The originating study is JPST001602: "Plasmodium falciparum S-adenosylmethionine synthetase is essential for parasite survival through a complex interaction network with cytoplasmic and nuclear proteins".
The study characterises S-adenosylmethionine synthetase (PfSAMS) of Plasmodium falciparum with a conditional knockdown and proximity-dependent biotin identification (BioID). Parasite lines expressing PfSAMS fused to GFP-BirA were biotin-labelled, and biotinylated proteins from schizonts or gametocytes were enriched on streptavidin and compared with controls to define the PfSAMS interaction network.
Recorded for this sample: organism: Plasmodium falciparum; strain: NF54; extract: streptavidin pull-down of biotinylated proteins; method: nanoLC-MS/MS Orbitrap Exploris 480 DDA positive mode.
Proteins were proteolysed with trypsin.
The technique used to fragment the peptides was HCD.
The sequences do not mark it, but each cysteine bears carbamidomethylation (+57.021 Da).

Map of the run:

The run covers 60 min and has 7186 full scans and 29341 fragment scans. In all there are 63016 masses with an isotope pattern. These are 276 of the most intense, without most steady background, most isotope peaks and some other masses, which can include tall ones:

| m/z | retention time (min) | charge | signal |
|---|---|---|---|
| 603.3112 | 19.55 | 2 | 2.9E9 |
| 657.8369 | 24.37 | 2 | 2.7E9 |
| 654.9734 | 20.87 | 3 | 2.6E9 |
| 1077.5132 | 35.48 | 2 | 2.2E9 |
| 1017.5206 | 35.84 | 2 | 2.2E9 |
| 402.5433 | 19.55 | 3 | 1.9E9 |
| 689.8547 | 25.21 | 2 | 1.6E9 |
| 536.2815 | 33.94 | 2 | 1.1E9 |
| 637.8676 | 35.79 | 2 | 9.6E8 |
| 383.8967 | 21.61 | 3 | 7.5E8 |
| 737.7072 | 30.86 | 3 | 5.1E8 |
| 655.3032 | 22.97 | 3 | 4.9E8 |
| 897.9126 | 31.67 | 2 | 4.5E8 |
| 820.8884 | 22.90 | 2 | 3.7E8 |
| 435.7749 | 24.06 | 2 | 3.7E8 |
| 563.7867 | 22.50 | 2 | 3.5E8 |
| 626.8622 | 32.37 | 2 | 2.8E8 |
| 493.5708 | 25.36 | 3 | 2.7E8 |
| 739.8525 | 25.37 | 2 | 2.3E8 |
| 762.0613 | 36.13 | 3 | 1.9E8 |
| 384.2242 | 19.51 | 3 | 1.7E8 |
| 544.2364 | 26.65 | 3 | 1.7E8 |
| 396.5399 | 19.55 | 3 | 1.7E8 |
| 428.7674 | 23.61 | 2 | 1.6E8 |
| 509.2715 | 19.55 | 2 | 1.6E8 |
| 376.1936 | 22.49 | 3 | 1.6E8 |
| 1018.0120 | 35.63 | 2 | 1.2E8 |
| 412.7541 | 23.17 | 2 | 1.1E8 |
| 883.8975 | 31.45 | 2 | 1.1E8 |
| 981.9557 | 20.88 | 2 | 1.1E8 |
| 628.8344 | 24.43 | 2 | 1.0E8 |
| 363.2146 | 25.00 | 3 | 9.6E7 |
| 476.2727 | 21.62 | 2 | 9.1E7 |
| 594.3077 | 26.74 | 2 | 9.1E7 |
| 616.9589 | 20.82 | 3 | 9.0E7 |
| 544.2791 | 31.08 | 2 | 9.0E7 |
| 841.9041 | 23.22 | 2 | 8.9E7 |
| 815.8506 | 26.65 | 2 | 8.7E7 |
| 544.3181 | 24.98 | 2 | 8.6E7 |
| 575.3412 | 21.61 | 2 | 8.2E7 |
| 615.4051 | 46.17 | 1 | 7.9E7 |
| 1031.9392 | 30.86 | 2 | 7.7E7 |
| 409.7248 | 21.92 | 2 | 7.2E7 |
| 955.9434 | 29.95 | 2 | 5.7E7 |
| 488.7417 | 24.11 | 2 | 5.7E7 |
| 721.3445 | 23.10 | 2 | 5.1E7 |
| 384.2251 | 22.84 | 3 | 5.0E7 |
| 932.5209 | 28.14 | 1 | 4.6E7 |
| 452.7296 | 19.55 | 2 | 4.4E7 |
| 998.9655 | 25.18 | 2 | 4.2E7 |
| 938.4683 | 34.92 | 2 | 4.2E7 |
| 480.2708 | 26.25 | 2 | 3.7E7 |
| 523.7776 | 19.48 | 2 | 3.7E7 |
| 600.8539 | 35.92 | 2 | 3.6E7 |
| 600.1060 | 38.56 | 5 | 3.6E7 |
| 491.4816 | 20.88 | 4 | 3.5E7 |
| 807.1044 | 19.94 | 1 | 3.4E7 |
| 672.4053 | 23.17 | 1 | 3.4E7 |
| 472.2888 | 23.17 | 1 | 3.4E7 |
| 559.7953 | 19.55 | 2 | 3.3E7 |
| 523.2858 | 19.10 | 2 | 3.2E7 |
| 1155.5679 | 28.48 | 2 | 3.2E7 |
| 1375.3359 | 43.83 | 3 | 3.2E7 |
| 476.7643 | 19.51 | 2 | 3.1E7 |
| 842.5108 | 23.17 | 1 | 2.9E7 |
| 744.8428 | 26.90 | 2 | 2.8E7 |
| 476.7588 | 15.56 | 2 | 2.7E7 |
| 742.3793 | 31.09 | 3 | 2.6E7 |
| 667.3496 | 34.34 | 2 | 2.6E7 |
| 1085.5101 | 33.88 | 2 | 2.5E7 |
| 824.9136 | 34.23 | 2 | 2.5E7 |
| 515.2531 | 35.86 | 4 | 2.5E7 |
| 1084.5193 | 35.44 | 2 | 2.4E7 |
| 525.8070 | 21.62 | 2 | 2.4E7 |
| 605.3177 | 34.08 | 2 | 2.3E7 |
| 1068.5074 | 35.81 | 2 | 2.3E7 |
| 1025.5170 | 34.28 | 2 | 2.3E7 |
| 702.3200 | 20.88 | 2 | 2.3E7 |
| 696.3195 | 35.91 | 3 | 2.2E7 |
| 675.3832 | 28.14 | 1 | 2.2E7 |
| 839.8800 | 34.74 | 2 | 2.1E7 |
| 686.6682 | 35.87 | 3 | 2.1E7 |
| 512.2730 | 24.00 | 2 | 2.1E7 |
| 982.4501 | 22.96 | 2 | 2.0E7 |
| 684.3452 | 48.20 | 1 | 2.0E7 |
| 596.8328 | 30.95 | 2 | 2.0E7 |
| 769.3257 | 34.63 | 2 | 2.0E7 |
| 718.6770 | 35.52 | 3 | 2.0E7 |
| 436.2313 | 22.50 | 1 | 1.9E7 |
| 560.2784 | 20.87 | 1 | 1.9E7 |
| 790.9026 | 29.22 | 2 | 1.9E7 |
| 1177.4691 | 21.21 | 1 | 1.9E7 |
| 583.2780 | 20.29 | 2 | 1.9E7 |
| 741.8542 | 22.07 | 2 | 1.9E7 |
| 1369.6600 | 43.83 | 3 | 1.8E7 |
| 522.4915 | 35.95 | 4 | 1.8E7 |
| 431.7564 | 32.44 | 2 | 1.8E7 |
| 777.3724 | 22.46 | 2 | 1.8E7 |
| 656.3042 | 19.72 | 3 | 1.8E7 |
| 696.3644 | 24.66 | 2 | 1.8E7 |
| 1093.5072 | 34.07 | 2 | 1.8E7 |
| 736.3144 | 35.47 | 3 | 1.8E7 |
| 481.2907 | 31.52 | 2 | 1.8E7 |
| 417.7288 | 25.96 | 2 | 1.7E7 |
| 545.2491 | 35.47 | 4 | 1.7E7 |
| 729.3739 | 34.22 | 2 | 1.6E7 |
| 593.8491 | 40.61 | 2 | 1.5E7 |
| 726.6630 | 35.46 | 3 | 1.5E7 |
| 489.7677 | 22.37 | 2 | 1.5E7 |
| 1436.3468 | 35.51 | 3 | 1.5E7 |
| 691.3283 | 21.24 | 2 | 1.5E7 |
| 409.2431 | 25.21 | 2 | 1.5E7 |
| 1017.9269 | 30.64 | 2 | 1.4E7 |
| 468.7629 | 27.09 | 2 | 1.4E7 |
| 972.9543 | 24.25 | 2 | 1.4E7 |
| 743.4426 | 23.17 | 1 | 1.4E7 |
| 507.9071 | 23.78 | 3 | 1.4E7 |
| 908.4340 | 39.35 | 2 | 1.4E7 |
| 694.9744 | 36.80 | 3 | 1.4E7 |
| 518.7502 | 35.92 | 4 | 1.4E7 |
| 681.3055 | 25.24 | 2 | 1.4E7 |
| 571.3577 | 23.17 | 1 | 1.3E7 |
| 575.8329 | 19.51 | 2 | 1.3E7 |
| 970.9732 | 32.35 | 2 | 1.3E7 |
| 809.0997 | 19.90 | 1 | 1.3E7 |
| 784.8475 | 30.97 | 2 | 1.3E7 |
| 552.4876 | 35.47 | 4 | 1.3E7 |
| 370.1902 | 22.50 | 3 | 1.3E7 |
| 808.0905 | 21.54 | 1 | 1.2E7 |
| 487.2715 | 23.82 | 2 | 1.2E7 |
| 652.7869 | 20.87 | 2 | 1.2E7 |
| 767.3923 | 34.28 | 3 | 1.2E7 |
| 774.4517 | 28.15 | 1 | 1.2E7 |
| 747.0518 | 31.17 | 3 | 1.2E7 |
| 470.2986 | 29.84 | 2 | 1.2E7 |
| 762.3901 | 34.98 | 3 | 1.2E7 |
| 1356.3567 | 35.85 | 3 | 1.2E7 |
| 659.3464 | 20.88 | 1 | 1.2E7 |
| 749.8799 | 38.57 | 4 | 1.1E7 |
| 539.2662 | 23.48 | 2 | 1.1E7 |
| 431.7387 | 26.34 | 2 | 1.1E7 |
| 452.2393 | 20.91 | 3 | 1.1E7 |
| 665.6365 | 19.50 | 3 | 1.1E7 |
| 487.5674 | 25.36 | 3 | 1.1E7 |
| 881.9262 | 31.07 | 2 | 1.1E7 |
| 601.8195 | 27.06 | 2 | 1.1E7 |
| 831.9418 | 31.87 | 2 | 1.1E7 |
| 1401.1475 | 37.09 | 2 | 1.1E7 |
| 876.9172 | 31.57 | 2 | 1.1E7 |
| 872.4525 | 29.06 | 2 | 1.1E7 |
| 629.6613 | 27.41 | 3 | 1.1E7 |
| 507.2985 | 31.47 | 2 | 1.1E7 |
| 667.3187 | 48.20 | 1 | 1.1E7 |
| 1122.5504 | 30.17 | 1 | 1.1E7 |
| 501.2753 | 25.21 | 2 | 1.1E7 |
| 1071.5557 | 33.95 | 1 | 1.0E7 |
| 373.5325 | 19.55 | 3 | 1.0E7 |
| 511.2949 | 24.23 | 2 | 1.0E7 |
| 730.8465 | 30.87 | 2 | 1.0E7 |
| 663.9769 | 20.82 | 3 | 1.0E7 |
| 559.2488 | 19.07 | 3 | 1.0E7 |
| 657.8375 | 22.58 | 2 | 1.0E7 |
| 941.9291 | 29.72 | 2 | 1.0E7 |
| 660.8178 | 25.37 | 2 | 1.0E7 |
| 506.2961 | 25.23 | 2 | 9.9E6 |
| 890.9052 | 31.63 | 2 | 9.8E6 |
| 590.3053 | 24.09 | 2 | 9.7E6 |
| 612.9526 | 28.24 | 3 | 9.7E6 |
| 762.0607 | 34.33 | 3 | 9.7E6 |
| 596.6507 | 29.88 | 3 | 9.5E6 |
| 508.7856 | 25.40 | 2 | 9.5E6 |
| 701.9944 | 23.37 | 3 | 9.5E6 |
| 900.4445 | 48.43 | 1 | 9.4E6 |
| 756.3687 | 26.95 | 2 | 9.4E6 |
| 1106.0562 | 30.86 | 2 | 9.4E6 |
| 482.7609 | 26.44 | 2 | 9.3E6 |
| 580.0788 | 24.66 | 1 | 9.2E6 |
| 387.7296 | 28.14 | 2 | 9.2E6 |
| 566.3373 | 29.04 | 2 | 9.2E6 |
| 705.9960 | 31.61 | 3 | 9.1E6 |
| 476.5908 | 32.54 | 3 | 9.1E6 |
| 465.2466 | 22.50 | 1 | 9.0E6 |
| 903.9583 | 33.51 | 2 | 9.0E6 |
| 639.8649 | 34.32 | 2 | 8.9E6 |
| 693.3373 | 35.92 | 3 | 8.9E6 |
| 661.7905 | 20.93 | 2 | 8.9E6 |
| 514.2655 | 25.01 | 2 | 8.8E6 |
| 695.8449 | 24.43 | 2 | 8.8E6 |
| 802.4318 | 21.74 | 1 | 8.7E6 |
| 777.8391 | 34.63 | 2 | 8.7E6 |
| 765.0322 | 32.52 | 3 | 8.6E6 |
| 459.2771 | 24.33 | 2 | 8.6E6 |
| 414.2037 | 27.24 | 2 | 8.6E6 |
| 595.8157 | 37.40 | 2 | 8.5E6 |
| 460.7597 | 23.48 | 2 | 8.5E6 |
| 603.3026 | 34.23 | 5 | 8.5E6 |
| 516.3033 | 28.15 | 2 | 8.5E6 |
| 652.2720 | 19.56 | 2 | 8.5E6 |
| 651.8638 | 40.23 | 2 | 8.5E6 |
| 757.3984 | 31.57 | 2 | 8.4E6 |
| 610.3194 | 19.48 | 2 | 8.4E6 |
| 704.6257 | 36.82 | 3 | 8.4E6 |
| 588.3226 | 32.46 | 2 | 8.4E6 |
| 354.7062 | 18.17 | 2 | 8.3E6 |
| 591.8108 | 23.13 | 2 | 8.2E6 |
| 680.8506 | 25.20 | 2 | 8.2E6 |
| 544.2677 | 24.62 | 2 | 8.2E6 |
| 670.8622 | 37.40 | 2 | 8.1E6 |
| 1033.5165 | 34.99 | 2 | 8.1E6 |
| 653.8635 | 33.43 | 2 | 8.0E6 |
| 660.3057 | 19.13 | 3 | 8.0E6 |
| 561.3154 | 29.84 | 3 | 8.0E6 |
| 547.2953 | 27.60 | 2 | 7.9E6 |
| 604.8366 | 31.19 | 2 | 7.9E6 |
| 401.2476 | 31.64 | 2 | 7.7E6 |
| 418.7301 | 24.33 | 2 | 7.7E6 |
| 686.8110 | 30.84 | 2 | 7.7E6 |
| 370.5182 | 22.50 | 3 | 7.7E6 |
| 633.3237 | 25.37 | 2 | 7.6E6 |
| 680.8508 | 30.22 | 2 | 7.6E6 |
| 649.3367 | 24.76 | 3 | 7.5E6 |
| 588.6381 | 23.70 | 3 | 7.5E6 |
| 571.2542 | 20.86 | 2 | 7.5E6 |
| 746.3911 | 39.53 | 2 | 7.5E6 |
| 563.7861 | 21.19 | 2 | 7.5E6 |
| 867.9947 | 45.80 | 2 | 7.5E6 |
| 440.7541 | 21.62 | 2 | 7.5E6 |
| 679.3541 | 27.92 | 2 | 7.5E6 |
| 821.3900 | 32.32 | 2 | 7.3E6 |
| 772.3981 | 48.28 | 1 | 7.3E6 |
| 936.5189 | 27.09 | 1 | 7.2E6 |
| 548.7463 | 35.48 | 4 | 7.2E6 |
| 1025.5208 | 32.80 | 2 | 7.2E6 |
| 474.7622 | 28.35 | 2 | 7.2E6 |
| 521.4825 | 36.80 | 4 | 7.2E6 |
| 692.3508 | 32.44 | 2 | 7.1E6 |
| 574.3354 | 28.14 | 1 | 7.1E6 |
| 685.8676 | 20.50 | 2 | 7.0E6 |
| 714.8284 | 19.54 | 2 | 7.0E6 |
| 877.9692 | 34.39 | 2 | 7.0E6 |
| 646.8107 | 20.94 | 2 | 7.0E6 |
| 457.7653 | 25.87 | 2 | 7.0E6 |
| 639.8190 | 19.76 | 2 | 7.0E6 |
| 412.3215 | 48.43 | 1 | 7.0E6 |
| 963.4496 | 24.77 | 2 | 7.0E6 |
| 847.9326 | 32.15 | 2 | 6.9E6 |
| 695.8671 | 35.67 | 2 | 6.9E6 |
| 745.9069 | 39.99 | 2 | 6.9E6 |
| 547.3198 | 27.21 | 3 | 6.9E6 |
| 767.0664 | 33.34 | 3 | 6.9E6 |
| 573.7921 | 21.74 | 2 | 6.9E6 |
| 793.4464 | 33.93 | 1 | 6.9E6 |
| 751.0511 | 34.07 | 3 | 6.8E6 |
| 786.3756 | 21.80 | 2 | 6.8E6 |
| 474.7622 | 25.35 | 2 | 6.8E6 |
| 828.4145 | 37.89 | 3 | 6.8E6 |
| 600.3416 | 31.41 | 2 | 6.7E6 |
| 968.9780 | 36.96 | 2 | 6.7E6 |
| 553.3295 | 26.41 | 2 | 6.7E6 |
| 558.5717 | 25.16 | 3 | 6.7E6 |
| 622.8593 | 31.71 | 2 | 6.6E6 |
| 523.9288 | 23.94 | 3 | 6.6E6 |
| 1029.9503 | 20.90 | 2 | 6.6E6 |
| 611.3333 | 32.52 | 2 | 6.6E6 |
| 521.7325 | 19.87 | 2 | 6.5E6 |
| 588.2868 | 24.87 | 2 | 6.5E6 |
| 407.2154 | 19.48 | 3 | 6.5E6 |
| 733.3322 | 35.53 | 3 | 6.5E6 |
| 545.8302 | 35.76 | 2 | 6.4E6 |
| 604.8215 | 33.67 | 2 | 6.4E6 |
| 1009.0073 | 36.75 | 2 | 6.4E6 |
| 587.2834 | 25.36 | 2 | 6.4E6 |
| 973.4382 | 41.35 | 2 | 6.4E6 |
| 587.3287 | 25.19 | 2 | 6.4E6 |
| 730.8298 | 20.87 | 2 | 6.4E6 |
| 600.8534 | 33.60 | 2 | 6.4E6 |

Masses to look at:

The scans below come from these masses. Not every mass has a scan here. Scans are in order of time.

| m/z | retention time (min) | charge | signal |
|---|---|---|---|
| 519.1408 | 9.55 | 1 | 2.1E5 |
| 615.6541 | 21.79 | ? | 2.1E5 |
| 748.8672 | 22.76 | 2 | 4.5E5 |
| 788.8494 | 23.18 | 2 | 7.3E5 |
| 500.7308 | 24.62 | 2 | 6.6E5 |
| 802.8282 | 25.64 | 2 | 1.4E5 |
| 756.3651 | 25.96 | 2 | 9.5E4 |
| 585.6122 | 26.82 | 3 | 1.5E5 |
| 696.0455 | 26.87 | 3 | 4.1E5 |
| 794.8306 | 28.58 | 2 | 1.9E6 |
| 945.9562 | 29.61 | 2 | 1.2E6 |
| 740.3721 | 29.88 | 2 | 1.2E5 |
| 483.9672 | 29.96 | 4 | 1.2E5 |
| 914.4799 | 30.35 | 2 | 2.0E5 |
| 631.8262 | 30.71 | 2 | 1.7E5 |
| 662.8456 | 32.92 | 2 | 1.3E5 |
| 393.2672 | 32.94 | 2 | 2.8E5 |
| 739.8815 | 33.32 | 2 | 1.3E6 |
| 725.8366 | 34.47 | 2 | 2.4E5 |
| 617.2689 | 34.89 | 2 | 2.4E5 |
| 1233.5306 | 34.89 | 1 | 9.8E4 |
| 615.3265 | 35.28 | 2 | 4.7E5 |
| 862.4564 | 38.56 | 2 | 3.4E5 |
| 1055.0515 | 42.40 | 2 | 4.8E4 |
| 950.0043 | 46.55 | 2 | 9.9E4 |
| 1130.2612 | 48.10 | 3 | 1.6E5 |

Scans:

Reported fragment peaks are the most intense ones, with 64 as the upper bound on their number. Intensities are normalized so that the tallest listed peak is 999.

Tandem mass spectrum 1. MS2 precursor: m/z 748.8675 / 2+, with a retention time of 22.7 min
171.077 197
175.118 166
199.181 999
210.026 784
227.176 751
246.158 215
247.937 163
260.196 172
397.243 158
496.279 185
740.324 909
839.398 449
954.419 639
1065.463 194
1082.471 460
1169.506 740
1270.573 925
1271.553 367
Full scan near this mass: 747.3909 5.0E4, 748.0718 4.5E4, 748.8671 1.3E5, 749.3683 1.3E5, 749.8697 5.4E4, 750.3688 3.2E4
Candidate peptides: {"LLTSQDVSYDEAR": "99%"}
Assigned peaks: 175.118 y(1); 246.158 y(2); 740.324 y(6); 839.398 y(7); 954.419 y(8); 1082.471 y(9); 1169.506 y(10); 1270.573 y(11); 227.176 b(2); 1065.463 y(9)-NH3; 397.243 b(4)-H2O; 199.181 a(2)

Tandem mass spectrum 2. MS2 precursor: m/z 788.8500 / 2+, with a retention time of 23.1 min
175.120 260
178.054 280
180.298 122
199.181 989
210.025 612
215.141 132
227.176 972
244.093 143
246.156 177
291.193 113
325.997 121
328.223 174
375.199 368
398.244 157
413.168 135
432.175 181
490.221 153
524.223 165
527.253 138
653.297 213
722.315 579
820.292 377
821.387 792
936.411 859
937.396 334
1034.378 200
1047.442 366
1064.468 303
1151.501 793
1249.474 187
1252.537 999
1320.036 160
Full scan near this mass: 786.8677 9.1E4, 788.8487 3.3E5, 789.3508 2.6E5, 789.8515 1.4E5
Relative to scan 1, the neutral mass is about 79.97 Da heavier. Recurring here: scan 1's b(2), y(1) and y(2). Shifted by that mass: that scan's y(6) to 820.292, y(8) to 1034.378, y(10) to 1249.474.
Candidate peptides: {"LLTSQDVS(+79.97)YDEAR": "99%"}
Assigned peaks: 175.120 y(1); 246.156 y(2); 375.199 y(3); 490.221 y(4); 653.297 y(5); 820.292 y(6); 1034.378 y(8); 1249.474 y(10); 227.176 b(2); 328.223 b(3); 722.315 y(6)-H3PO4; 821.387 y(7)-H3PO4; 936.411 y(8)-H3PO4; 1064.468 y(9)-H3PO4; 1151.501 y(10)-H3PO4; 1252.537 y(11)-H3PO4; 199.181 a(2); 215.141 LT internal; 244.093 QD internal; 432.175 TSQD internal

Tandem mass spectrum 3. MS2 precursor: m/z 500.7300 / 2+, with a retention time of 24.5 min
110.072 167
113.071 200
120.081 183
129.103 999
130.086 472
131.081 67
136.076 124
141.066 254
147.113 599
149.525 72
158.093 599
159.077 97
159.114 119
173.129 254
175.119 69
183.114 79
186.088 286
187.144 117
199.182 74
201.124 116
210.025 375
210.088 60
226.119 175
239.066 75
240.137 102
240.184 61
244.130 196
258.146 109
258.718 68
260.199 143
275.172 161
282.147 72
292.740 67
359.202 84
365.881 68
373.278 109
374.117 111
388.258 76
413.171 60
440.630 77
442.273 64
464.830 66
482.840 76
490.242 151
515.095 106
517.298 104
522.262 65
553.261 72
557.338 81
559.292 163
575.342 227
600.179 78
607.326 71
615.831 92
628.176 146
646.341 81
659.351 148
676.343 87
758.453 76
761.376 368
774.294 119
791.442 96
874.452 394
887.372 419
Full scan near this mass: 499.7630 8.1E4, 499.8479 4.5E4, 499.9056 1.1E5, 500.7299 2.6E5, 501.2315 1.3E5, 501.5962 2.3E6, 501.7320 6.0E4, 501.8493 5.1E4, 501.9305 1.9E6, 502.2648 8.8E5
Candidate peptides: no reliable match

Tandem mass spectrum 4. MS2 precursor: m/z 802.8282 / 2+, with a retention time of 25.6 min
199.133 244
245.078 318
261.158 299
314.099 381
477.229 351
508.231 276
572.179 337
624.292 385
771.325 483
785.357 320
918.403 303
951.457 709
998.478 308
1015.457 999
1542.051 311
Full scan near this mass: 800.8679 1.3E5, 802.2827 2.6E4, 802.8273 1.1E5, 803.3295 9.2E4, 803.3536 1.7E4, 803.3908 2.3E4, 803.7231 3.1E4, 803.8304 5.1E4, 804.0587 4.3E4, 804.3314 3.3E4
Candidate peptides: {"ESDEEPFM(+15.99)FSENK": "99%"}
Assigned peaks: 261.158 y(2); 477.229 y(4); 624.292 y(5); 771.325 y(6); 918.403 y(7); 1015.457 y(8); 508.231 y(8)(2+); 951.457 y(8)-CH4SO; 314.099 b(3)-H2O; 572.179 b(5)-H2O; 245.078 DE internal

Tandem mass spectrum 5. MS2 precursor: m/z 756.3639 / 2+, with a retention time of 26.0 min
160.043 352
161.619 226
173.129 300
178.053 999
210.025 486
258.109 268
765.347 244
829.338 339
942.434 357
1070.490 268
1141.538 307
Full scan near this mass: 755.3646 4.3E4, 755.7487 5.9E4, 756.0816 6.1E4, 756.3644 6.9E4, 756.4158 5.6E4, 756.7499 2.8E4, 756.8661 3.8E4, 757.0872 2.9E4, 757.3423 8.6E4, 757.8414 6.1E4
Candidate peptides: {"EGAIAQLYSEM(+15.99)AGR": "90%"}
Assigned peaks: 942.434 y(8); 1070.490 y(9); 1141.538 y(10); 258.109 b(3); 765.347 y(7)-CH4SO

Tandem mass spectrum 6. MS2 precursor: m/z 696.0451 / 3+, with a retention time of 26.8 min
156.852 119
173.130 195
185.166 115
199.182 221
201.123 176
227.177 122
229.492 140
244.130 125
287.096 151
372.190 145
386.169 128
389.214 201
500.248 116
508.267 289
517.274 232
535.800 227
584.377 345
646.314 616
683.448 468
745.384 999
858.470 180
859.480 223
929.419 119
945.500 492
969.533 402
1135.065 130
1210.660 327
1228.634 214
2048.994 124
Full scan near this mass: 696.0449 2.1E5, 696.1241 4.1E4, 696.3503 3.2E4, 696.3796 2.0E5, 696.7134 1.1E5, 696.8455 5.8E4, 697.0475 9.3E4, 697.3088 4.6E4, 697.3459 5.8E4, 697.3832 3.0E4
Candidate peptides: {"KGAITIVGGGDTASLVEQQNK": "99%"}
Assigned peaks: 389.214 y(3); 517.274 y(4); 646.314 y(5); 745.384 y(6); 858.470 y(7); 945.500 y(8); 584.377 b(6); 683.448 b(7); 969.533 b(11); 535.800 b(12)(2+); 244.130 y(2)-NH3; 372.190 y(3)-NH3; 500.248 y(4)-NH3; 173.130 SL-CO internal; 201.123 SL internal; 386.169 EQQ internal

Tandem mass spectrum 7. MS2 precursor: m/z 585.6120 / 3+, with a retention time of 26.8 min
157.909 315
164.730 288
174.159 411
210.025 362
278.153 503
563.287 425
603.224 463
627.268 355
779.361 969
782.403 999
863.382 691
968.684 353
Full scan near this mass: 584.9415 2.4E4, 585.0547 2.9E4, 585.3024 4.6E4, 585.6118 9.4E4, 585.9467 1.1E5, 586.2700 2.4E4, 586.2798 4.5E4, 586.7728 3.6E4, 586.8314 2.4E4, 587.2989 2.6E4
Candidate peptides: {"FLKDDDELSEADVMK": "90%"}
Assigned peaks: 278.153 y(2); 563.287 y(5); 779.361 y(7); 863.382 b(7)

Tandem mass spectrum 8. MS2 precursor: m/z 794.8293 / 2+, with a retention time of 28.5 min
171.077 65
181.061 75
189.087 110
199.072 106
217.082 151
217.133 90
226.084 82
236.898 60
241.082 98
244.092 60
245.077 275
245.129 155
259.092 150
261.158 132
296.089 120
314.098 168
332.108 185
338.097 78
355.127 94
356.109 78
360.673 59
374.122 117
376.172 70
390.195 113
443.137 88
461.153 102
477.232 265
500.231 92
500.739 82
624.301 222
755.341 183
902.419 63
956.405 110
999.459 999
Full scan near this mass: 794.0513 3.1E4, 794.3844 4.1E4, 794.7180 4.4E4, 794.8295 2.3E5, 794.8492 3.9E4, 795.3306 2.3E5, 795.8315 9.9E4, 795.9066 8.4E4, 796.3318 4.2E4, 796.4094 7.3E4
Relative to scan 4, this peptide measures about 16.00 Da lighter. Shared peaks include that scan's y(2), y(4) and y(5). Shifted by that mass, divided by the ion's charge: that scan's y(6) to 755.341, y(7) to 902.419, y(8) to 999.459, y(8)(2+) to 500.231.
Candidate peptides: {"ESDEEPFMFSENK": "99%"}
Assigned peaks: 261.158 y(2); 390.195 y(3); 477.232 y(4); 624.301 y(5); 755.341 y(6); 902.419 y(7); 999.459 y(8); 500.231 y(8)(2+); 217.082 b(2); 332.108 b(3); 461.153 b(4); 199.072 b(2)-H2O; 314.098 b(3)-H2O; 443.137 b(4)-H2O; 189.087 a(2); 217.133 PF-CO internal; 226.084 EN-H2O internal; 241.082 EE-H2O internal; 244.092 EN internal; 245.077 DE internal; 245.129 PF internal; 259.092 EE internal; 356.109 DEE-H2O internal; 374.122 DEE internal; 376.172 PFM internal

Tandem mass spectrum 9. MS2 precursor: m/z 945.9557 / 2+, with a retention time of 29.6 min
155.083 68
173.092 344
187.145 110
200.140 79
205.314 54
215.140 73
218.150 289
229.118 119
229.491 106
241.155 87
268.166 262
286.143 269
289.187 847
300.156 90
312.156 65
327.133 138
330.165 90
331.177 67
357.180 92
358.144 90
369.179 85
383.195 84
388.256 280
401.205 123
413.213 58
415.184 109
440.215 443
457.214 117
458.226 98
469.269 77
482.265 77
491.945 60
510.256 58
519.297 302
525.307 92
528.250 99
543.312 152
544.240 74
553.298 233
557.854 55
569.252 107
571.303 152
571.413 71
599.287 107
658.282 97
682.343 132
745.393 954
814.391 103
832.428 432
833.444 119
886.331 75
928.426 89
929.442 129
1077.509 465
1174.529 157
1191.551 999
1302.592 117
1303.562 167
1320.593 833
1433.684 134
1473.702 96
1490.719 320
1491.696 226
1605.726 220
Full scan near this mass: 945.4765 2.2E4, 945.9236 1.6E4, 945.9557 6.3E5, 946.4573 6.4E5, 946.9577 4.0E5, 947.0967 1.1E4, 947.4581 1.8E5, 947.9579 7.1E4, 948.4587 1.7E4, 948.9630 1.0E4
Candidate peptides: unassigned

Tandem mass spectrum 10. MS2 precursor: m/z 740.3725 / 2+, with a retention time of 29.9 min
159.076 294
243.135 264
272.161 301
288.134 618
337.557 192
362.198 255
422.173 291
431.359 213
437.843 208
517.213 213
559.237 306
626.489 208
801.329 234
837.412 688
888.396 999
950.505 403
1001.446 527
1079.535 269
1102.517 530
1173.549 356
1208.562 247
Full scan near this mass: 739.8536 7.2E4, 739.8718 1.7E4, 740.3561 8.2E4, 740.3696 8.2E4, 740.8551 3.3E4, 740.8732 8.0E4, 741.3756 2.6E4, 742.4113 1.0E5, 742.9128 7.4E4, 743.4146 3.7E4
Candidate peptides: {"SALEELNN(+0.98)VFTNK": "55%", "SALEELN(+0.98)NVFTNK": "35%", "SALEELNNVFTN(+0.98)K": "5%"}
Too few site-determining ions to place the modification firmly.
Assigned peaks, assuming the first: 362.198 y(3); 837.412 y(7); 950.505 y(8); 1079.535 y(9); 1208.562 y(10); 159.076 b(2); 272.161 b(3)

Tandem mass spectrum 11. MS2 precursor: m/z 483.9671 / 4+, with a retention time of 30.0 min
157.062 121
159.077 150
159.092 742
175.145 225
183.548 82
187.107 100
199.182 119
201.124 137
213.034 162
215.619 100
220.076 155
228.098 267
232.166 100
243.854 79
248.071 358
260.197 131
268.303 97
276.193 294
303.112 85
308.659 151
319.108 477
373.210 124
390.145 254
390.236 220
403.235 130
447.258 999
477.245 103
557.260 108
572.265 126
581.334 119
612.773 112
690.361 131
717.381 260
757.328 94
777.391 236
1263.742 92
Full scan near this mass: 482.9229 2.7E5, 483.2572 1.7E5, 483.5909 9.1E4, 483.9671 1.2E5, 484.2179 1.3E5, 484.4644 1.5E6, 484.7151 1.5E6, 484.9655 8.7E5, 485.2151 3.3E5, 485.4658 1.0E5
Candidate peptides: unknown

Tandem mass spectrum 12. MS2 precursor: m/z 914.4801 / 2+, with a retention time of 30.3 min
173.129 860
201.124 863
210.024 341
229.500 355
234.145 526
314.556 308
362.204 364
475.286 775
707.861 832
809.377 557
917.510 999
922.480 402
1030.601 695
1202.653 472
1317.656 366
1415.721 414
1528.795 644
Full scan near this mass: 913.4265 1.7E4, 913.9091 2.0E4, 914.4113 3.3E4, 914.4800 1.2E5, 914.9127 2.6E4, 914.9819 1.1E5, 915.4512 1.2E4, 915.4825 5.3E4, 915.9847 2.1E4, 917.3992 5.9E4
Candidate peptides: {"SLVGGPDGDLGSNAILQSK": "99%"}
Assigned peaks: 234.145 y(2); 362.204 y(3); 475.286 y(4); 917.510 y(9); 1030.601 y(10); 1202.653 y(12); 1317.656 y(13); 707.861 y(14)(2+); 201.124 b(2); 173.129 a(2)

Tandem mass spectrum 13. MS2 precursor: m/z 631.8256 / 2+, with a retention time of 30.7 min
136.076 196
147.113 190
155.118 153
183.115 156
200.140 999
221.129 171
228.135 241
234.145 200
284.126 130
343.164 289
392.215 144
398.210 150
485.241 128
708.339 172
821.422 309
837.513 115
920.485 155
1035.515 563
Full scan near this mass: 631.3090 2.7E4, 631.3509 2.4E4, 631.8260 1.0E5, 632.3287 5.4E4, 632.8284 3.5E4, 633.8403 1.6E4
Candidate peptides: {"NIDVLNAMTGSK": "99%"}
Assigned peaks: 147.113 y(1); 234.145 y(2); 392.215 y(4); 708.339 y(7); 821.422 y(8); 920.485 y(9); 1035.515 y(10); 228.135 b(2); 343.164 b(3); 200.140 a(2)

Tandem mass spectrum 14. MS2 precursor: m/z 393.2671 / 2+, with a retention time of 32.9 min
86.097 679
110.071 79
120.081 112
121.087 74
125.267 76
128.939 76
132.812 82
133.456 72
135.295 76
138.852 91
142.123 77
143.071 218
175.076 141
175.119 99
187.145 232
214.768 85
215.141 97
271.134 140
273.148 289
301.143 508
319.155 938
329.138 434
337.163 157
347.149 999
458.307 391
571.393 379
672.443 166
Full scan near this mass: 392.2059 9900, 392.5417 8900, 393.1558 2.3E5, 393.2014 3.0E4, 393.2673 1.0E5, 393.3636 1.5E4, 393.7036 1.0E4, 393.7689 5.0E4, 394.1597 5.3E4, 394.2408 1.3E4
Candidate peptides: {"TLLLAVR": "30%", "other": "70%"}
Assigned peaks: 175.119 y(1); 458.307 y(4); 571.393 y(5); 215.141 b(2); 187.145 a(2); 86.097 immonium L/I

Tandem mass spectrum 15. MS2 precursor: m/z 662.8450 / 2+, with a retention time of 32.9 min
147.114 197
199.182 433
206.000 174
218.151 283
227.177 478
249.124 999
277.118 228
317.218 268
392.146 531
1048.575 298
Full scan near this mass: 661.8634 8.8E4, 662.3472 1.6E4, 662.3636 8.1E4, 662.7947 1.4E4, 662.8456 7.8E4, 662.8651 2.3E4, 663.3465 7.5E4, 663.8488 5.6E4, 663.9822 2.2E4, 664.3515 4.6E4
Candidate peptides: {"FEDFQVELVAK": "99%"}
Assigned peaks: 147.114 y(1); 218.151 y(2); 317.218 y(3); 1048.575 y(9); 277.118 b(2); 392.146 b(3); 249.124 a(2)

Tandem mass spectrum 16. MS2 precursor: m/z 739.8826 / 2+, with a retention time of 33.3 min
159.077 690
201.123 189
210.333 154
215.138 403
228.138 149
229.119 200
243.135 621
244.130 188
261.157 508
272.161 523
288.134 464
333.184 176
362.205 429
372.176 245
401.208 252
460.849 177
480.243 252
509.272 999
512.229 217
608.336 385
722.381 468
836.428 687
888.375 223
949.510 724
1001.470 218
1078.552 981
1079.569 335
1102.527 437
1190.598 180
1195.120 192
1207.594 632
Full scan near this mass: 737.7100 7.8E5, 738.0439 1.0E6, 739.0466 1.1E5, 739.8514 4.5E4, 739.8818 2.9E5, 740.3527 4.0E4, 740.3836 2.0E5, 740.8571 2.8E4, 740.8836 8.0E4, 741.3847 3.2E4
Candidate peptides: {"SALEELNNVFTNK": "99%"}
Assigned peaks: 261.157 y(2); 362.205 y(3); 509.272 y(4); 608.336 y(5); 722.381 y(6); 836.428 y(7); 949.510 y(8); 1078.552 y(9); 1207.594 y(10); 159.077 b(2); 272.161 b(3); 401.208 b(4); 244.130 y(2)-NH3; 512.229 b(5)-H2O; 215.138 LE-CO internal; 243.135 LE internal; 372.176 LEE internal

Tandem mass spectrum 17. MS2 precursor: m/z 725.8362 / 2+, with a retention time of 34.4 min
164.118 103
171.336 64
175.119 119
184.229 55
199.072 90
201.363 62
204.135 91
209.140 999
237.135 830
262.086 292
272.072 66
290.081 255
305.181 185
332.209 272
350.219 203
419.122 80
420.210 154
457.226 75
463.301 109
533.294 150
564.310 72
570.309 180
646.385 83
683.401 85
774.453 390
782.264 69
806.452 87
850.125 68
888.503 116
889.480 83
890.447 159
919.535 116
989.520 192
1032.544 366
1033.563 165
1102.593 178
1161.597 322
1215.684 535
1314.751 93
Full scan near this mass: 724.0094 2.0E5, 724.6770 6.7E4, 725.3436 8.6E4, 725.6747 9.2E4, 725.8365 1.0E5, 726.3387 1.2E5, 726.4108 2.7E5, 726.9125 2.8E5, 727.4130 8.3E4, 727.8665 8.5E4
Candidate peptides: {"CEEGSNPLEFLR": "99%"}
Assigned peaks: 175.119 y(1); 564.310 y(4); 774.453 y(6); 888.503 y(7); 1032.544 y(9); 1161.597 y(10); 290.081 b(2); 419.122 b(3); 272.072 b(2)-H2O; 262.086 a(2)
Probable co-eluting peptide: HVLIVEDIIDTGK, charge 2, m/z 726.41; its peaks: 204.135 y(2); 237.135 b(2); 305.181 y(3); 350.219 b(3); 420.210 y(4); 463.301 b(4); 533.294 y(5); 890.447 y(8); 989.520 y(9); 1102.593 y(10); 1215.684 y(11); 1314.751 y(12)

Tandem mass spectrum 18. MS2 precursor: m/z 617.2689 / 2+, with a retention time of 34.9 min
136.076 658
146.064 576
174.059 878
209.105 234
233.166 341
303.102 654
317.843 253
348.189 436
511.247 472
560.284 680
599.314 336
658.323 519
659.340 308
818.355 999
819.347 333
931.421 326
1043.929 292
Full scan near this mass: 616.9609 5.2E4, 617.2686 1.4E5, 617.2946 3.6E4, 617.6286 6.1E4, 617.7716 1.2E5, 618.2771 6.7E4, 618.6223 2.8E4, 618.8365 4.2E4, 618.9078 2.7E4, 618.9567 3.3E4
Candidate peptides: {"(+42.01)-MELCFYNSK": "99%"}
Assigned peaks: 348.189 y(3); 511.247 y(4); 658.323 y(5); 818.355 y(6); 174.059 b(1); 303.102 b(2); 146.064 a(1); 136.076 immonium Y

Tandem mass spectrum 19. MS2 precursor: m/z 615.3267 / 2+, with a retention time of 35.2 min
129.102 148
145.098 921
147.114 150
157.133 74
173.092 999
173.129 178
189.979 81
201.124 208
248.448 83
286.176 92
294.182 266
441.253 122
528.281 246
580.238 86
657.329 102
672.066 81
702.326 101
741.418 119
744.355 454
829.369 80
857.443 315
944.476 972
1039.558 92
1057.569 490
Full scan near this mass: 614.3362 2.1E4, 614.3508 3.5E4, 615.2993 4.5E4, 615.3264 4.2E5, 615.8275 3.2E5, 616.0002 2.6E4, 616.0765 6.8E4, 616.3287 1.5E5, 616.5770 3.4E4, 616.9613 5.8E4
Candidate peptides: {"TALSLSESFFK": "99%"}
Assigned peaks: 147.114 y(1); 294.182 y(2); 441.253 y(3); 528.281 y(4); 657.329 y(5); 744.355 y(6); 857.443 y(7); 944.476 y(8); 1057.569 y(9); 173.092 b(2); 286.176 b(3); 129.102 y(1)-H2O; 1039.558 y(9)-H2O; 145.098 a(2); 173.129 LS-CO internal; 201.124 LS internal

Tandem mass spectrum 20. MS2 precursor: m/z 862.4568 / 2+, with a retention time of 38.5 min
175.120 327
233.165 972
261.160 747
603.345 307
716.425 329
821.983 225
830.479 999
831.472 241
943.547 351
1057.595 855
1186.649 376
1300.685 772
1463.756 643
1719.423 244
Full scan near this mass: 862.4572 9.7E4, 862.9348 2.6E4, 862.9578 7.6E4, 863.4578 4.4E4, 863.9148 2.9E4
Candidate peptides: {"FLYNENINIESLVR": "99%"}
Assigned peaks: 175.120 y(1); 603.345 y(5); 716.425 y(6); 830.479 y(7); 943.547 y(8); 1057.595 y(9); 1186.649 y(10); 1300.685 y(11); 1463.756 y(12); 261.160 b(2); 233.165 a(2)

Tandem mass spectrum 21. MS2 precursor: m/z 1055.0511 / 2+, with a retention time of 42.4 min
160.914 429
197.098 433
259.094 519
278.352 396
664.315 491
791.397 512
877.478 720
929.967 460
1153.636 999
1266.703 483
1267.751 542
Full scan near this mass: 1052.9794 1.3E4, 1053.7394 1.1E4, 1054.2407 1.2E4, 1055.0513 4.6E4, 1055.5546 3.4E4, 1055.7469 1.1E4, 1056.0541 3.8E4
Candidate peptides: {"EEIVENEIYIFTNINIR": "90%"}
Assigned peaks: 877.478 y(7); 1153.636 y(9); 1266.703 y(10); 259.094 b(2)

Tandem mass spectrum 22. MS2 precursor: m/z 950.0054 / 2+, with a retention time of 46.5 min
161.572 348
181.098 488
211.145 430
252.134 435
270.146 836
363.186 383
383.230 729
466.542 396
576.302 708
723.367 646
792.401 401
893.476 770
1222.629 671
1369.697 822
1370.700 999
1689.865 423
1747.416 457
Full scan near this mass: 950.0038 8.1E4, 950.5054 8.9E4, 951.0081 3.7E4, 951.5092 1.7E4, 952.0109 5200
Candidate peptides: {"LPTAFFDTLGIFNVSEK": "99%"}
Assigned peaks: 363.186 y(3); 576.302 y(5); 723.367 y(6); 893.476 y(8); 1222.629 y(11); 1369.697 y(12); 211.145 b(2); 383.230 b(4); 792.401 b(7); 252.134 PTA-H2O internal; 270.146 PTA internal; 1370.700 y(12) isotope

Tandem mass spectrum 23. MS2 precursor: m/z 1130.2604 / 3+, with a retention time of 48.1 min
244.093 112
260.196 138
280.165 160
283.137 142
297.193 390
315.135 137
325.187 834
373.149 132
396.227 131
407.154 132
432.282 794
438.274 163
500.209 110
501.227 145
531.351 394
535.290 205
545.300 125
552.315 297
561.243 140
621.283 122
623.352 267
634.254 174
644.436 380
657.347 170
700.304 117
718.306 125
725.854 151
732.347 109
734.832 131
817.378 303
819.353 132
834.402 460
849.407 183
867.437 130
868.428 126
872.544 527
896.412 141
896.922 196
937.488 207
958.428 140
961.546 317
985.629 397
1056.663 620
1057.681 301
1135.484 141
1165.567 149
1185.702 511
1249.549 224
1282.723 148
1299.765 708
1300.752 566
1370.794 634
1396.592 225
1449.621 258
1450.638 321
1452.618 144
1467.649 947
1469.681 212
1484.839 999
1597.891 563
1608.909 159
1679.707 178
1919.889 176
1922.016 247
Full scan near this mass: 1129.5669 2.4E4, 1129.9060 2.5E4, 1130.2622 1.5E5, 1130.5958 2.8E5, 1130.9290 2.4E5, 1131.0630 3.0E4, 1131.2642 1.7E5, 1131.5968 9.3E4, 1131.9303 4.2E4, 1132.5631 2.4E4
Candidate peptides: {"YGIDATNVGDEGGFAPNILNANEALDLLVTAIK": "90%"}
Assigned peaks: 260.196 y(2); 432.282 y(4); 531.351 y(5); 644.436 y(6); 872.544 y(8); 985.629 y(9); 1056.663 y(10); 1185.702 y(11); 1299.765 y(12); 1370.794 y(13); 1484.839 y(14); 1597.891 y(15); 961.546 y(18)(2+); 621.283 b(6); 834.402 b(8); 1135.484 b(11); 1249.549 b(13); 1396.592 b(14); 1467.649 b(15); 1282.723 y(12)-NH3; 718.306 b(7)-NH3; 817.378 b(8)-NH3; 1449.621 b(15)-H2O; 1450.638 b(15)-NH3; 244.093 NE internal; 325.187 PNI internal; 396.227 APNI internal; 438.274 PNIL internal; 552.315 PNILN internal; 623.352 PNILNA internal

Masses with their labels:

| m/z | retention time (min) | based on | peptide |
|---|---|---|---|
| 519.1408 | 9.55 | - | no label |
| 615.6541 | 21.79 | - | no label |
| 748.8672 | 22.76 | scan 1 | LLTSQDVSYDEAR |
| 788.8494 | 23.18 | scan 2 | LLTSQDVS(+79.97)YDEAR |
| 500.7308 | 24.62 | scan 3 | no label |
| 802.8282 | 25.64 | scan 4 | ESDEEPFM(+15.99)FSENK |
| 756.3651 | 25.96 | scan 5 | EGAIAQLYSEM(+15.99)AGR |
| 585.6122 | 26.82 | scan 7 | FLKDDDELSEADVMK |
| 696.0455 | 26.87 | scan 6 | KGAITIVGGGDTASLVEQQNK |
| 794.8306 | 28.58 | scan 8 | ESDEEPFMFSENK |
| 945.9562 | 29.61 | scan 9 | no label |
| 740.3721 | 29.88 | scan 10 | SALEELNN(+0.98)VFTNK (site uncertain) |
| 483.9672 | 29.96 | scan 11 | no label |
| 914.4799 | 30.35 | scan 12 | SLVGGPDGDLGSNAILQSK |
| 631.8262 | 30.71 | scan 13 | NIDVLNAMTGSK |
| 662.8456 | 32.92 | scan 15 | FEDFQVELVAK |
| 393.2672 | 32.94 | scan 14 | TLLLAVR (only a guess) |
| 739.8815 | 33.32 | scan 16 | SALEELNNVFTNK |
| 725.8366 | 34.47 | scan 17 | CEEGSNPLEFLR |
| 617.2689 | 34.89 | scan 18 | (+42.01)-MELCFYNSK |
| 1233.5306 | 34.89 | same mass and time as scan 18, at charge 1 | (+42.01)-MELCFYNSK |
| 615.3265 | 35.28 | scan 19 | TALSLSESFFK |
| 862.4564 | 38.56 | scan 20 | FLYNENINIESLVR |
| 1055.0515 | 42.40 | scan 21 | EEIVENEIYIFTNINIR |
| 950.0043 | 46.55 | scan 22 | LPTAFFDTLGIFNVSEK |
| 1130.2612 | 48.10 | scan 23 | YGIDATNVGDEGGFAPNILNANEALDLLVTAIK |